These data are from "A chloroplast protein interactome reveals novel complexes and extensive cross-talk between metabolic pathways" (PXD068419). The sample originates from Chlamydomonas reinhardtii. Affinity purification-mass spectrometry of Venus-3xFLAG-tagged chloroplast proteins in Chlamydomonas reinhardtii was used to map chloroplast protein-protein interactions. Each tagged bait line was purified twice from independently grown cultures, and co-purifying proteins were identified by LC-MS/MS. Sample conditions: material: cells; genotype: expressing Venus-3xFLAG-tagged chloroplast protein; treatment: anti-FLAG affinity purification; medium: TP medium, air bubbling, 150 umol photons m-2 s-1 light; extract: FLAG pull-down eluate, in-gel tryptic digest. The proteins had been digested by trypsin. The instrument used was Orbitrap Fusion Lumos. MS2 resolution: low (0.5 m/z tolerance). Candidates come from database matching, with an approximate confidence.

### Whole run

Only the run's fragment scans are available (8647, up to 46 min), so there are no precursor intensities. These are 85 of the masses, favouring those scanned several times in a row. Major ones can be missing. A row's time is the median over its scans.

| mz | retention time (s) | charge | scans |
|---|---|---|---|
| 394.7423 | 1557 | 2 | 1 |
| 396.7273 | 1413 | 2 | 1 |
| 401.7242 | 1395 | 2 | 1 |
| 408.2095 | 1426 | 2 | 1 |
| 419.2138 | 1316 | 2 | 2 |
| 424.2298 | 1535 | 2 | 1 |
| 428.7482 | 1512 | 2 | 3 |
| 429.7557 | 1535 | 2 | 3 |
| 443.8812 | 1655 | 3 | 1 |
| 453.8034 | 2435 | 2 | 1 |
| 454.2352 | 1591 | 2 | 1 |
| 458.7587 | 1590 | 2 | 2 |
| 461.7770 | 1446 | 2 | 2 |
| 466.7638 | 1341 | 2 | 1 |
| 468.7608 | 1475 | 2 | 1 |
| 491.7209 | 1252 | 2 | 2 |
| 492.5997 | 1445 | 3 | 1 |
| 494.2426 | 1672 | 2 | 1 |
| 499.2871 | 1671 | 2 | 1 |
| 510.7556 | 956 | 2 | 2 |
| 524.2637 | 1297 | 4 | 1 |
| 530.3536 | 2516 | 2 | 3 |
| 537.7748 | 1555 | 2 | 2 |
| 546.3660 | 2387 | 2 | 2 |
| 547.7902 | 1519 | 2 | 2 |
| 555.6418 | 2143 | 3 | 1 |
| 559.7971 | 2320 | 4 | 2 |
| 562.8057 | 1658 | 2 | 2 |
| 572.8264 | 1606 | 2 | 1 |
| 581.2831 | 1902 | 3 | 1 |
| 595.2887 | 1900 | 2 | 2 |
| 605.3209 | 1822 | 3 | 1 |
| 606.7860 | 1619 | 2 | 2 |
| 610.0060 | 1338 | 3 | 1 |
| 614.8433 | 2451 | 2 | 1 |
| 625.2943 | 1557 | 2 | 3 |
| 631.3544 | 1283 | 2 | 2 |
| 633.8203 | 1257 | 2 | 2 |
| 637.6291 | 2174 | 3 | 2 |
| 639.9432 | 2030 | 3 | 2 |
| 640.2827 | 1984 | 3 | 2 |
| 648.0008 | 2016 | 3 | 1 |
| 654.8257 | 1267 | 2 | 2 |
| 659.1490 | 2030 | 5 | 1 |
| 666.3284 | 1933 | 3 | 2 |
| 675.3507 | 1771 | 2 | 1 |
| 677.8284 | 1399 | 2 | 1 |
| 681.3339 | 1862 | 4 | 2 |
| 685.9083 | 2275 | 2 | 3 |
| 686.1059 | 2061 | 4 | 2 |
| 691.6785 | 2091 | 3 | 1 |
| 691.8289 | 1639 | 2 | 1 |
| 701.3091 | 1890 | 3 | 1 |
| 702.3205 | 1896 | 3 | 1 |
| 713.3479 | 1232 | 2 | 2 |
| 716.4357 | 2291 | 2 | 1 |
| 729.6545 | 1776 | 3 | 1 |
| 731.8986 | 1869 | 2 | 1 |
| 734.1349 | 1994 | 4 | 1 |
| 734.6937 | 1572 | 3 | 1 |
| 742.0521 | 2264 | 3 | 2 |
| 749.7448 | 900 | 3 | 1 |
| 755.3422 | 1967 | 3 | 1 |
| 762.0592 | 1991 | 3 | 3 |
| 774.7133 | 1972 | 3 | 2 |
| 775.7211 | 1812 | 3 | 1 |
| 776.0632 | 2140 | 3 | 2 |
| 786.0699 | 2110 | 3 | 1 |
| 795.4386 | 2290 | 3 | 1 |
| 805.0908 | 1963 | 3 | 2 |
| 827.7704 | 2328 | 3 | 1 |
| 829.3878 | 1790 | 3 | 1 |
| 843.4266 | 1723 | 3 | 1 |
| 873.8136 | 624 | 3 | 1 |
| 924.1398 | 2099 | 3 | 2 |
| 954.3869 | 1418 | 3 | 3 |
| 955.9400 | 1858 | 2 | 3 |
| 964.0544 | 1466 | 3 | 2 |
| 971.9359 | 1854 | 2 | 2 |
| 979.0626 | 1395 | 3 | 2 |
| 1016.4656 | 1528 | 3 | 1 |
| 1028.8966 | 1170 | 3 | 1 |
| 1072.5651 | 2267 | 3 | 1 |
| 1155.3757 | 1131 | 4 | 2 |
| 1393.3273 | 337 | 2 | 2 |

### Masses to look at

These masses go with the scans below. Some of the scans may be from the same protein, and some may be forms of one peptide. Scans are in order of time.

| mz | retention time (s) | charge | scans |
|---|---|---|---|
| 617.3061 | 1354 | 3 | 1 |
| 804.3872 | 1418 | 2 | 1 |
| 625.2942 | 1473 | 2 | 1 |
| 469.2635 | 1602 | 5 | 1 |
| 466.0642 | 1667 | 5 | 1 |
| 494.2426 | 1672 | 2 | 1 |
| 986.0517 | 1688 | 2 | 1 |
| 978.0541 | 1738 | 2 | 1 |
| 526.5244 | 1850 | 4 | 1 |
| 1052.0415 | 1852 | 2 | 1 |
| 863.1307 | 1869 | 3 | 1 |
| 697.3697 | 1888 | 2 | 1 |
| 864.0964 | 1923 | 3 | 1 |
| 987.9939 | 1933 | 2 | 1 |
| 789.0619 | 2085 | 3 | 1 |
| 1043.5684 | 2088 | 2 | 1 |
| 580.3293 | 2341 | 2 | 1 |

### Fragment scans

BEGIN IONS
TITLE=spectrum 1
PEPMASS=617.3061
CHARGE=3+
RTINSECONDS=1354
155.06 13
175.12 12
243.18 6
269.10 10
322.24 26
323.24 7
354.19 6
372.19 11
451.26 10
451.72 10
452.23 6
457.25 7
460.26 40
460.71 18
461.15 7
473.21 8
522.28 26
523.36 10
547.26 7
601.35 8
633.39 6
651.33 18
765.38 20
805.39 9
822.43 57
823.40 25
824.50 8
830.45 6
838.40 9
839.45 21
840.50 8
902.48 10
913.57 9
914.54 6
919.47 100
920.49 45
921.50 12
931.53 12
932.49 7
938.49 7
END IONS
Best match: GGKETKGTATPGNEAEFR
ID confidence: very strong, 99%
From: Nucleoplasmin-like domain-containing protein (CHLRE_12g551050v5, A0A2K3D658)
Ion assignments: 919.47 = y8, 822.43 = y7, 920.49 = y8 iso1, 460.26 = y13^3 or y8^2, 322.24 = y2, 522.28 = y4, 823.40 = y7 iso1, 765.38 = y6, 651.33 = y5, 931.53 = b10, 175.12 = y1, 372.19 = b4, 523.36 = y4 iso1, 451.26 = y3, 902.48 = y8-NH3, 805.39 = y7-NH3, 838.40 = b17^2, 473.21 = b5, 601.35 = b6, 932.49 = b10 iso1, 457.25 = b10-H2O^2, 830.45 = b9, 354.19 = b4-H2O, 633.39 = y5-H2O, 243.18 = b3

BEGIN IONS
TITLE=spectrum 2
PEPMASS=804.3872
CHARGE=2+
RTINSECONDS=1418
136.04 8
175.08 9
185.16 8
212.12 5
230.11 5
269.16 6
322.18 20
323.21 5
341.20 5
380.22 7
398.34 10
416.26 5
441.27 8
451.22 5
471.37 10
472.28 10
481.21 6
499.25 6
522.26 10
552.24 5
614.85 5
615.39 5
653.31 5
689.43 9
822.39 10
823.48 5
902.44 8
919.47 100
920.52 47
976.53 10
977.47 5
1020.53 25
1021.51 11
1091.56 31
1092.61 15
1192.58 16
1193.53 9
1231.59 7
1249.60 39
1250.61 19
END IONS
Compared with scan 1, the neutral mass is about 242.14 Da lighter. Shared peaks include that scan's y1, y2, y3, y4, y7 and y8.
Best match: ETKGTATPGNEAEFR
ID confidence: very strong, 99%
From: Nucleoplasmin-like domain-containing protein (CHLRE_12g551050v5, A0A2K3D658)
Ion assignments: 919.47 = y8, 920.52 = y8 iso1, 1249.60 = y12, 1091.56 = y10, 1020.53 = y9, 322.18 = y2, 1250.61 = y12 iso1, 1192.58 = y11, 1092.61 = y10 iso1, 1021.51 = y9 iso1, 822.39 = y7, 522.26 = y4, 398.34 = b4-H2O, 1193.53 = y11 iso1, 689.43 = b7 or y13^2, 175.08 = y1, 902.44 = y8-NH3, 1231.59 = y12-H2O, 499.25 = b5-H2O, 823.48 = y7 iso1, 451.22 = y3, 341.20 = b3-H2O, 416.26 = b4

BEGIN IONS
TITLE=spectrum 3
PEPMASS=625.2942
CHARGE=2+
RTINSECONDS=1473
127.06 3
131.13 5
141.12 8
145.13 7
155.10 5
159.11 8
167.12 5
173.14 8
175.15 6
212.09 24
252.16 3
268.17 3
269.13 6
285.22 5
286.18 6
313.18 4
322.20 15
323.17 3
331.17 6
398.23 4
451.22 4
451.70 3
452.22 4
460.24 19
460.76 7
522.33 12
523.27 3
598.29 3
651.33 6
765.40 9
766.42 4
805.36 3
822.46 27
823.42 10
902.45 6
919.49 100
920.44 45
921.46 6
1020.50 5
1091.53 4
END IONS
Against scan 2, this peptide measures about 358.19 Da lighter. The peaks in common include that scan's y1, y2, y3, y4, y7, y8, y9 and y10.
Best match: GTATPGNEAEFR
ID confidence: very strong, 99%
From: Nucleoplasmin-like domain-containing protein (CHLRE_12g551050v5, A0A2K3D658)
Ion assignments: 919.49 = y8, 920.44 = y8 iso1, 822.46 = y7, 212.09 = b3-H2O, 460.24 = y8^2, 322.20 = y2, 522.33 = y4, 823.42 = y7 iso1, 765.40 = y6, 141.12 = b2-H2O, 159.11 = b2, 175.15 = y1, 902.45 = y8-NH3, 331.17 = b4, 651.33 = y5, 1020.50 = y9, 131.13 = a2, 451.22 = y3, 313.18 = b4-H2O, 1091.53 = y10, 766.42 = y6 iso1, 523.27 = y4 iso1, 805.36 = y7-NH3

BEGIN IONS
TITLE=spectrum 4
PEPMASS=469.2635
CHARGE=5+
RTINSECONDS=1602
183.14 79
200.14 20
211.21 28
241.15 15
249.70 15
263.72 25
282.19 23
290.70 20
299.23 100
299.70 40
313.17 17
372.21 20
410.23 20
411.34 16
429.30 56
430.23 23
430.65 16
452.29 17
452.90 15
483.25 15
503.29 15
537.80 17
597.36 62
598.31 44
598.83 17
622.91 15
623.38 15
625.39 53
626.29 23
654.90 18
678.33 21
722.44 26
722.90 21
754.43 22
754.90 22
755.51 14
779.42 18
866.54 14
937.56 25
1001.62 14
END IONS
Best match: SQRGPVPLAQLGHAVQRPVGM(ox)K
ID confidence: strong, 90%
From: Nucleoplasmin-like domain-containing protein (CHLRE_12g551050v5, A0A2K3D658)
Ion assignments: 597.36 = a6, 429.30 = b4, 625.39 = b6, 722.44 = b7, 263.72 = b5^2, 626.29 = b6 iso1, 754.43 = y14^2, 372.21 = b3, 654.90 = y12^2, 313.17 = b6^2, 1001.62 = y9

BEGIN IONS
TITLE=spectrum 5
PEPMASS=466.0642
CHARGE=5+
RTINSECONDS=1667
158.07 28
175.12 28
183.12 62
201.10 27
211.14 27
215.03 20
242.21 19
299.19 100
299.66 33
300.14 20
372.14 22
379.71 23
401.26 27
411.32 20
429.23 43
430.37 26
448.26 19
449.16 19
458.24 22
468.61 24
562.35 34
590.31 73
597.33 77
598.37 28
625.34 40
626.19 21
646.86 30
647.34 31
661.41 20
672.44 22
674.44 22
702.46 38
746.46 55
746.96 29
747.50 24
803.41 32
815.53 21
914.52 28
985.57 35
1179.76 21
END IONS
Compared with scan 4, this peptide measures about 16.00 Da lighter. Shared peaks include that scan's b3, b4 and b6. Moved by the same mass, divided by the ion's charge: scan 4's y9 to 985.57, y12^2 to 647.34, y14^2 to 746.46.
Best match: SQRGPVPLAQLGHAVQRPVGMK
ID confidence: very strong, 99%
From: Nucleoplasmin-like domain-containing protein (CHLRE_12g551050v5, A0A2K3D658)
Ion assignments: 590.31 = y11^2, 746.46 = y14^2, 429.23 = b4, 625.34 = b6, 985.57 = y9, 803.41 = y15^2, 647.34 = y12^2, 914.52 = y8, 401.26 = a4, 372.14 = b3, 626.19 = b6 iso1, 815.53 = y7, 1179.76 = y11, 215.03 = b4^2, 411.32 = b4-H2O, 448.26 = b13^3

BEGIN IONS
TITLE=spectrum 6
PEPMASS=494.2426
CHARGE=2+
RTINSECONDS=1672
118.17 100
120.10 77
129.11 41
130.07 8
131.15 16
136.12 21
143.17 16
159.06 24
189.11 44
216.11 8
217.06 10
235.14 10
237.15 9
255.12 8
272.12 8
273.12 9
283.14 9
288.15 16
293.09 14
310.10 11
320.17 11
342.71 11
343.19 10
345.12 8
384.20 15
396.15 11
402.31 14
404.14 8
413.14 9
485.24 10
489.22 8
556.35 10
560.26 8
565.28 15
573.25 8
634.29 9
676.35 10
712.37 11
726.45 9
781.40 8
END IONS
Best match: GSKEYFSAV
ID confidence: very strong, 99%
From: Peroxiredoxin (thioredoxin peroxidase, Q9FE86)
Ion assignments: 118.17 = y1, 120.10 = imm F, 189.11 = y2, 136.12 = imm Y, 384.20 = b4-H2O, 565.28 = b5, 402.31 = b4, 712.37 = b6, 485.24 = prec-H2O^2, 273.12 = b3, 255.12 = b3-H2O, 781.40 = b7-H2O

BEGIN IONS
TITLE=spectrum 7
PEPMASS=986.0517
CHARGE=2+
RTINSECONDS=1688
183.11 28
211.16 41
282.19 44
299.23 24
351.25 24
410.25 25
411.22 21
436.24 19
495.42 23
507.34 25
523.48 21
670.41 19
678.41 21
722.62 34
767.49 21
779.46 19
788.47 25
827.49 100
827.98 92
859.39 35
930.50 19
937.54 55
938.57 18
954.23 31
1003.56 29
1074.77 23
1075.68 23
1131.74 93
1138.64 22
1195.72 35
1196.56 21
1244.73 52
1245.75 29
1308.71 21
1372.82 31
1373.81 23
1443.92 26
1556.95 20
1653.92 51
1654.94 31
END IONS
Best match: GPVPLAQLGHAVQRPVGM(ox)K
ID confidence: strong, 90%
From: Nucleoplasmin-like domain-containing protein (CHLRE_12g551050v5, A0A2K3D658)
Ion assignments: 1195.72 = y11, 859.39 = y16^2, 507.34 = a6, 351.25 = y3 or b4, 1138.64 = y10, 1308.71 = y12, 1196.56 = y11 iso1, 436.24 = a5, 930.50 = y8

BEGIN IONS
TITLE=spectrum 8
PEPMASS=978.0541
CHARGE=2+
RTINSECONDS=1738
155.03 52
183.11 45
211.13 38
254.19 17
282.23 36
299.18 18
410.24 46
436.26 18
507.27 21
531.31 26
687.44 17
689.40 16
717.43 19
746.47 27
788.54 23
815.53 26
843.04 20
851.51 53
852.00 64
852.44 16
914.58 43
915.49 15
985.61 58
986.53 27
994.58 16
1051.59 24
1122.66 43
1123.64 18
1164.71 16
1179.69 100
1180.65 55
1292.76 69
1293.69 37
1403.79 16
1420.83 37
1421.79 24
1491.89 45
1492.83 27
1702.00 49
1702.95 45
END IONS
Compared with scan 7, this peptide measures about 16.00 Da lighter. Moved by the same mass, divided by the ion's charge: scan 7's y8 to 914.58, y10 to 1122.66, y11 to 1179.69, y12 to 1292.76, y16^2 to 851.51.
Best match: GPVPLAQLGHAVQRPVGMK
ID confidence: very strong, 99%
From: Nucleoplasmin-like domain-containing protein (CHLRE_12g551050v5, A0A2K3D658)
Ion assignments: 1179.69 = y11, 1292.76 = y12, 985.61 = y9, 1180.65 = y11 iso1, 851.51 = y16^2, 155.03 = b2, 1702.00 = y16, 1491.89 = y14, 1702.95 = y16 iso1, 914.58 = y8, 1122.66 = y10, 1420.83 = y13, 1293.69 = y12 iso1, 746.47 = y14^2, 986.53 = y9 iso1, 1492.83 = y14 iso1, 531.31 = y5, 815.53 = y7, 1421.79 = y13 iso1, 507.27 = a6, 436.26 = a5, 687.44 = y6, 254.19 = b3, 1403.79 = y13-NH3, 915.49 = y8 iso1

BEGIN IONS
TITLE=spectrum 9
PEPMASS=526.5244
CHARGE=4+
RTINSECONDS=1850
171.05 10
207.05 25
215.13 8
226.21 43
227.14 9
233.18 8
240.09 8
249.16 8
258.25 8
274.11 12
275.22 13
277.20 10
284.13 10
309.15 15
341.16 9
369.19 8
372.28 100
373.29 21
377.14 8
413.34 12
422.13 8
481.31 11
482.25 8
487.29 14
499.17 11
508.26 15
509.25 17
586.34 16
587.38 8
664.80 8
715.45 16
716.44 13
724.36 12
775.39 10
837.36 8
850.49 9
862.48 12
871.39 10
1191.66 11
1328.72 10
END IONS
Best match: LGSFLEQHSELFEVDPKK
ID confidence: very strong, 99%
From: Nucleoplasmin-like domain-containing protein (CHLRE_12g551050v5, A0A2K3D658)
Ion assignments: 372.28 = y3, 373.29 = y3 iso1, 715.45 = y6, 586.34 = y5, 487.29 = y4, 275.22 = y2, 862.48 = y7, 1191.66 = y10, 1328.72 = y11, 171.05 = b2, 775.39 = b7, 369.19 = y9^3, 377.14 = a4, 664.80 = y11^2, 240.09 = b3-H2O

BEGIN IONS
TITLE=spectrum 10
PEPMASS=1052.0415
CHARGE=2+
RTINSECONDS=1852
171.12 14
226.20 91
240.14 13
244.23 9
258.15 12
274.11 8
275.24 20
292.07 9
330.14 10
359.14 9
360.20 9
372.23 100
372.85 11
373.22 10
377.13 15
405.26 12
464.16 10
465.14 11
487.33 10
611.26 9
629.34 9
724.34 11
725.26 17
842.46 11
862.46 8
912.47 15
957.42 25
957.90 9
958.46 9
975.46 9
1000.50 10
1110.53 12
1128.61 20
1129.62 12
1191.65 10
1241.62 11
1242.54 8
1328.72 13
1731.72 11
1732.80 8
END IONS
The same neutral mass as scan 9, at another charge and at about the same time. The peaks in common include that scan's b2, y2, y3, y4, y7, y10 and y11.
Best match: LGSFLEQHSELFEVDPKK
ID confidence: very strong, 99%
From: Nucleoplasmin-like domain-containing protein (CHLRE_12g551050v5, A0A2K3D658)
Ion assignments: 372.23 = y3, 275.24 = y2, 1128.61 = b10, 912.47 = b8, 171.12 = b2, 240.14 = b3-H2O, 1328.72 = y11, 1110.53 = b10-H2O, 1129.62 = b10 iso1, 405.26 = b4, 258.15 = b3, 1731.72 = b15, 1241.62 = b11, 487.33 = y4, 1191.65 = y10, 629.34 = b6-H2O, 975.46 = y8, 1732.80 = b15 iso1, 1242.54 = b11 iso1, 862.46 = y7

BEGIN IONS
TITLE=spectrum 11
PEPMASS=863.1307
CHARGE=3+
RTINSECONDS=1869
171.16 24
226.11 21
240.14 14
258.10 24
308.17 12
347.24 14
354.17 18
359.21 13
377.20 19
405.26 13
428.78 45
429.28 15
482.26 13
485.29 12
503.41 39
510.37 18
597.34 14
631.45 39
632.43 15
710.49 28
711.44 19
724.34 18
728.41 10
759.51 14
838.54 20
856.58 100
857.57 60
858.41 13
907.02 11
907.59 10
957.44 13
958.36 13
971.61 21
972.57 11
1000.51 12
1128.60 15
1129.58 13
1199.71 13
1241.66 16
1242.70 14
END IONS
Compared with scan 9, the neutral mass is about 484.30 Da heavier. The peaks in common include scan 9's b2. Shifted by that mass, divided by the ion's charge: that scan's y2 to 759.51 (y7 here), y3 to 856.58 (y8 here), y4 to 971.61 (y9 here), y6 to 1199.71 (y11 here), y11^2 to 907.02 (y16^2 here).
Best match: LGSFLEQHSELFEVDPKKGVSLK
ID confidence: very strong, 99%
From: Nucleoplasmin-like domain-containing protein (CHLRE_12g551050v5, A0A2K3D658)
Ion assignments: 856.58 = y8, 857.57 = y8 iso1, 428.78 = y8^2, 631.45 = y6, 503.41 = y5, 171.16 = b2, 258.10 = b3, 971.61 = y9, 838.54 = y15^2 or y8-H2O, 377.20 = a4, 1241.66 = b11, 1128.60 = b10, 632.43 = y6 iso1, 759.51 = y7, 347.24 = y3, 1242.70 = b11 iso1, 240.14 = b3-H2O, 405.26 = b4, 1129.58 = b10 iso1, 1199.71 = y11, 485.29 = y5-H2O, 907.02 = y16^2, 972.57 = y9 iso1, 728.41 = y19^3

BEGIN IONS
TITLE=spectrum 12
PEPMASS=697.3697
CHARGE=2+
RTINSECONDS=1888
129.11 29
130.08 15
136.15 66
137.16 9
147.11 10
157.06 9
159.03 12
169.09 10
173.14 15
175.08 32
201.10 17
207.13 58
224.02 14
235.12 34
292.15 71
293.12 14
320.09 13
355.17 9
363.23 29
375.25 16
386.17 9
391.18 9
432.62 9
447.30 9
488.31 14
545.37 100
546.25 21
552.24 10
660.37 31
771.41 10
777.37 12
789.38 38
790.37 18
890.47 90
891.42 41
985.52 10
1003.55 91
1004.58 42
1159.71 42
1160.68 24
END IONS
Best match: AYGVLTEDGISLR
ID confidence: very strong, 99%
From: Peroxiredoxin (thioredoxin peroxidase, Q9FE86)
Ion assignments: 545.37 = y5, 1003.55 = y9, 890.47 = y8, 292.15 = b3, 136.15 = imm Y, 207.13 = a2, 1159.71 = y11, 1004.58 = y9 iso1, 891.42 = y8 iso1, 789.38 = y7, 235.12 = b2, 175.08 = y1, 660.37 = y6, 363.23 = a4, 1160.68 = y11 iso1, 546.25 = y5 iso1, 790.37 = y7 iso1, 375.25 = y3, 488.31 = y4, 985.52 = y9-H2O, 771.41 = y7-H2O, 386.17 = y7-H2O^2, 157.06 = y1-H2O, 391.18 = b4

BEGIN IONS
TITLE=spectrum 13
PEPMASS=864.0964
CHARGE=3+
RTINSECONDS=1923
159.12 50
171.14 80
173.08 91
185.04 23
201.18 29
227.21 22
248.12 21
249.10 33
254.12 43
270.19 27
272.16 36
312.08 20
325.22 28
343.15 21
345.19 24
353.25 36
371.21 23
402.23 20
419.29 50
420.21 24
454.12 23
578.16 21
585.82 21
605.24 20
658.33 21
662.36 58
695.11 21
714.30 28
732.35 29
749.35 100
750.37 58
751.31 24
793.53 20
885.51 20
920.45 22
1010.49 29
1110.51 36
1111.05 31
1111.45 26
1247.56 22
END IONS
Best match: AEAPSSVAAGRENQNGTTSRYAVPR with an M+1 precursor
ID confidence: strong, 85%
Ion assignments: 173.08 = a2, 662.36 = b20^3, 254.12 = y2-H2O or b3-H2O, 272.16 = y2 or b3, 353.25 = y3-H2O, 1110.51 = b22^2, 1111.05 = y21^2, 732.35 = y13^2, 201.18 = b2, 371.21 = y3, 605.24 = y5

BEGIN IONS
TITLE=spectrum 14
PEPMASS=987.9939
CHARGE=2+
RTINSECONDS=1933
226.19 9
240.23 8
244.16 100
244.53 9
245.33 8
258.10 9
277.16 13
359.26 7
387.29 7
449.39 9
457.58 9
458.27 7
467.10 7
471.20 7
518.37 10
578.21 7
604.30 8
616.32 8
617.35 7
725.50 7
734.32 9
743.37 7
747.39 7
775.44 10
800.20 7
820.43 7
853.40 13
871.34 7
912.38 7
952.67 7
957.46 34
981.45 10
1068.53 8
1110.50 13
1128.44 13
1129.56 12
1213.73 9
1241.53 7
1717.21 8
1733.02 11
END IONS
Relative to scan 10, this peptide measures about 128.10 Da lighter. The peaks in common include scan 10's b3, b8, b10 and b11. Shifted by that mass: scan 10's y3 to 244.16 (y2 here), y4 to 359.26 (y3 here), y7 to 734.32 (y6 here).
Best match: LGSFLEQHSELFEVDPK
ID confidence: very strong, 99%
From: Nucleoplasmin-like domain-containing protein (CHLRE_12g551050v5, A0A2K3D658)
Ion assignments: 244.16 = y2, 1110.50 = b10-H2O, 1128.44 = b10, 775.44 = b7, 518.37 = b5, 981.45 = b9-H2O, 1213.73 = a11, 226.19 = y2-H2O, 734.32 = y6, 258.10 = b3, 240.23 = b3-H2O, 458.27 = y4, 359.26 = y3, 1241.53 = b11, 387.29 = b4-H2O, 747.39 = a7, 912.38 = b8

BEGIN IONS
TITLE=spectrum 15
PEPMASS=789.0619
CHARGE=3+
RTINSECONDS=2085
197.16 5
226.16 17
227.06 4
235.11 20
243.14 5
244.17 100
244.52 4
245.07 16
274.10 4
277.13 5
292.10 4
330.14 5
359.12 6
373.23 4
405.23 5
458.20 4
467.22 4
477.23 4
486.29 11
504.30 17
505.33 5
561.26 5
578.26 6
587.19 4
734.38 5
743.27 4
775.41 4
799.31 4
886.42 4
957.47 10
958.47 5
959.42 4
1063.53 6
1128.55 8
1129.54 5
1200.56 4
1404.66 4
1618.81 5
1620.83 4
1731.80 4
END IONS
Relative to scan 14, this peptide measures about 390.19 Da heavier. Shared peaks include that scan's y2, y3, y4 and y6.
Best match: DFKLGSFLEQHSELFEVDPK
ID confidence: strong, 90%
From: Nucleoplasmin-like domain-containing protein (CHLRE_12g551050v5, A0A2K3D658)
Ion assignments: 244.17 = y2, 235.11 = a2, 226.16 = y2-H2O, 504.30 = b4, 486.29 = b4-H2O, 1063.53 = y9, 359.12 = y3, 734.38 = y6, 561.26 = b5, 505.33 = b4 iso1, 587.19 = y5, 458.20 = y4, 1200.56 = y10, 373.23 = b3-H2O

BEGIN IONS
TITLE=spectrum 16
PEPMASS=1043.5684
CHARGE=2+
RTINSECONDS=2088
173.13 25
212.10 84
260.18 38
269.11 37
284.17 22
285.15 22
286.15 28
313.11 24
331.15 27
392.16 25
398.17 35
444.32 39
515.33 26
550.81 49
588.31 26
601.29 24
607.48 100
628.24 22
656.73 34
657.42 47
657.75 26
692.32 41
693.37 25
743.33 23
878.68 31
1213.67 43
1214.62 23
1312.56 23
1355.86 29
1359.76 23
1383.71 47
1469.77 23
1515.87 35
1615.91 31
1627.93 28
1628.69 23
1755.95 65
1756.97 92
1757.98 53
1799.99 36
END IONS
Compared with scan 3, the neutral mass is about 836.55 Da heavier. Recurring here: scan 3's b4. Shifted by that mass, divided by the ion's charge: scan 3's y8 to 1755.95 (y16 here), y8^2 to 878.68 (y16^2 here).
Best match: GTATPGNEAEFRQALVALLK
ID confidence: strong, 90%
From: Nucleoplasmin-like domain-containing protein (CHLRE_12g551050v5, A0A2K3D658)
Ion assignments: 212.10 = b3-H2O, 1755.95 = y16, 444.32 = y4, 260.18 = y2, 878.68 = y16^2, 331.15 = b4, 313.11 = b4-H2O, 1359.76 = b13, 1469.77 = y13-H2O

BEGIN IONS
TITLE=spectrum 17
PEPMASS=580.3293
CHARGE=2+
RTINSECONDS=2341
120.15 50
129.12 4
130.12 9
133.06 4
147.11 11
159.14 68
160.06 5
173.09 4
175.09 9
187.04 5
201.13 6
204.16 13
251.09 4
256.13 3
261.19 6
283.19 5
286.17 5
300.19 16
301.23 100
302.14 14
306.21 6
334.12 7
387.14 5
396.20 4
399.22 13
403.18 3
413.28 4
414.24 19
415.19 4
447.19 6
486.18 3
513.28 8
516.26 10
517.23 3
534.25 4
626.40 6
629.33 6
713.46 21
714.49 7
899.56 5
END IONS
Best match: (ac)-AFWSIVLPGK
ID confidence: very strong, 99%
From: Nucleoplasmin-like domain-containing protein (CHLRE_12g551050v5, A0A2K3D658)
Ion assignments: 301.23 = y3, 159.14 = imm W, 120.15 = imm F, 713.46 = y7, 414.24 = y4, 204.16 = y2, 147.11 = y1, 516.26 = b4-H2O, 130.12 = y1-NH3, 513.28 = y5, 714.49 = y7 iso1, 261.19 = b2, 629.33 = b5-H2O, 447.19 = b3, 626.40 = y6, 283.19 = y3-H2O, 187.04 = y2-NH3, 899.56 = y8, 534.25 = b4, 415.19 = y4 iso1, 129.12 = y1-H2O, 396.20 = y4-H2O

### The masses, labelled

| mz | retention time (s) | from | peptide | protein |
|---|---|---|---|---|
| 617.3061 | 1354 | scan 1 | GGKETKGTATPGNEAEFR | Nucleoplasmin-like domain-containing protein (A0A2K3D658) |
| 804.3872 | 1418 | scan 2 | ETKGTATPGNEAEFR | Nucleoplasmin-like domain-containing protein (A0A2K3D658) |
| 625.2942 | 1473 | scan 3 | GTATPGNEAEFR | Nucleoplasmin-like domain-containing protein (A0A2K3D658) |
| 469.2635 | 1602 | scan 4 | SQRGPVPLAQLGHAVQRPVGM(ox)K | Nucleoplasmin-like domain-containing protein (A0A2K3D658) |
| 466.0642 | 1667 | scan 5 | SQRGPVPLAQLGHAVQRPVGMK | Nucleoplasmin-like domain-containing protein (A0A2K3D658) |
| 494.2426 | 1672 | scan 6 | GSKEYFSAV | thioredoxin peroxidase |
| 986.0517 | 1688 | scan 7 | GPVPLAQLGHAVQRPVGM(ox)K | Nucleoplasmin-like domain-containing protein (A0A2K3D658) |
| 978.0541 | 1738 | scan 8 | GPVPLAQLGHAVQRPVGMK | Nucleoplasmin-like domain-containing protein (A0A2K3D658) |
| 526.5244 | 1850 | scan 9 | LGSFLEQHSELFEVDPKK | Nucleoplasmin-like domain-containing protein (A0A2K3D658) |
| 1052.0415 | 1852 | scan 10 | LGSFLEQHSELFEVDPKK | Nucleoplasmin-like domain-containing protein (A0A2K3D658) |
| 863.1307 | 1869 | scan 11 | LGSFLEQHSELFEVDPKKGVSLK | Nucleoplasmin-like domain-containing protein (A0A2K3D658) |
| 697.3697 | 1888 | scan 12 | AYGVLTEDGISLR | thioredoxin peroxidase |
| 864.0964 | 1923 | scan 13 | AEAPSSVAAGRENQNGTTSRYAVPR with an M+1 precursor | - |
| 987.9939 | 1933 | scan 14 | LGSFLEQHSELFEVDPK | Nucleoplasmin-like domain-containing protein (A0A2K3D658) |
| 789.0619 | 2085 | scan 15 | DFKLGSFLEQHSELFEVDPK | Nucleoplasmin-like domain-containing protein (A0A2K3D658) |
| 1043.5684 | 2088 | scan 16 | GTATPGNEAEFRQALVALLK | Nucleoplasmin-like domain-containing protein (A0A2K3D658) |
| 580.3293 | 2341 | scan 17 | (ac)-AFWSIVLPGK | Nucleoplasmin-like domain-containing protein (A0A2K3D658) |

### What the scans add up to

- Scans 1, 2, 3, 4, 5, 7, 8, 9, 10, 11, 14, 15, 16 and 17: 11 peptides of Nucleoplasmin-like domain-containing protein (CHLRE_12g551050v5, A0A2K3D658). These scans cover residues 2-11, 300-347 and 350-375 of its 382 residues.
- Scans 6 and 12: 2 peptides of Peroxiredoxin (thioredoxin peroxidase, Q9FE86). These scans cover residues 152-164 and 227-235 of its 235 residues.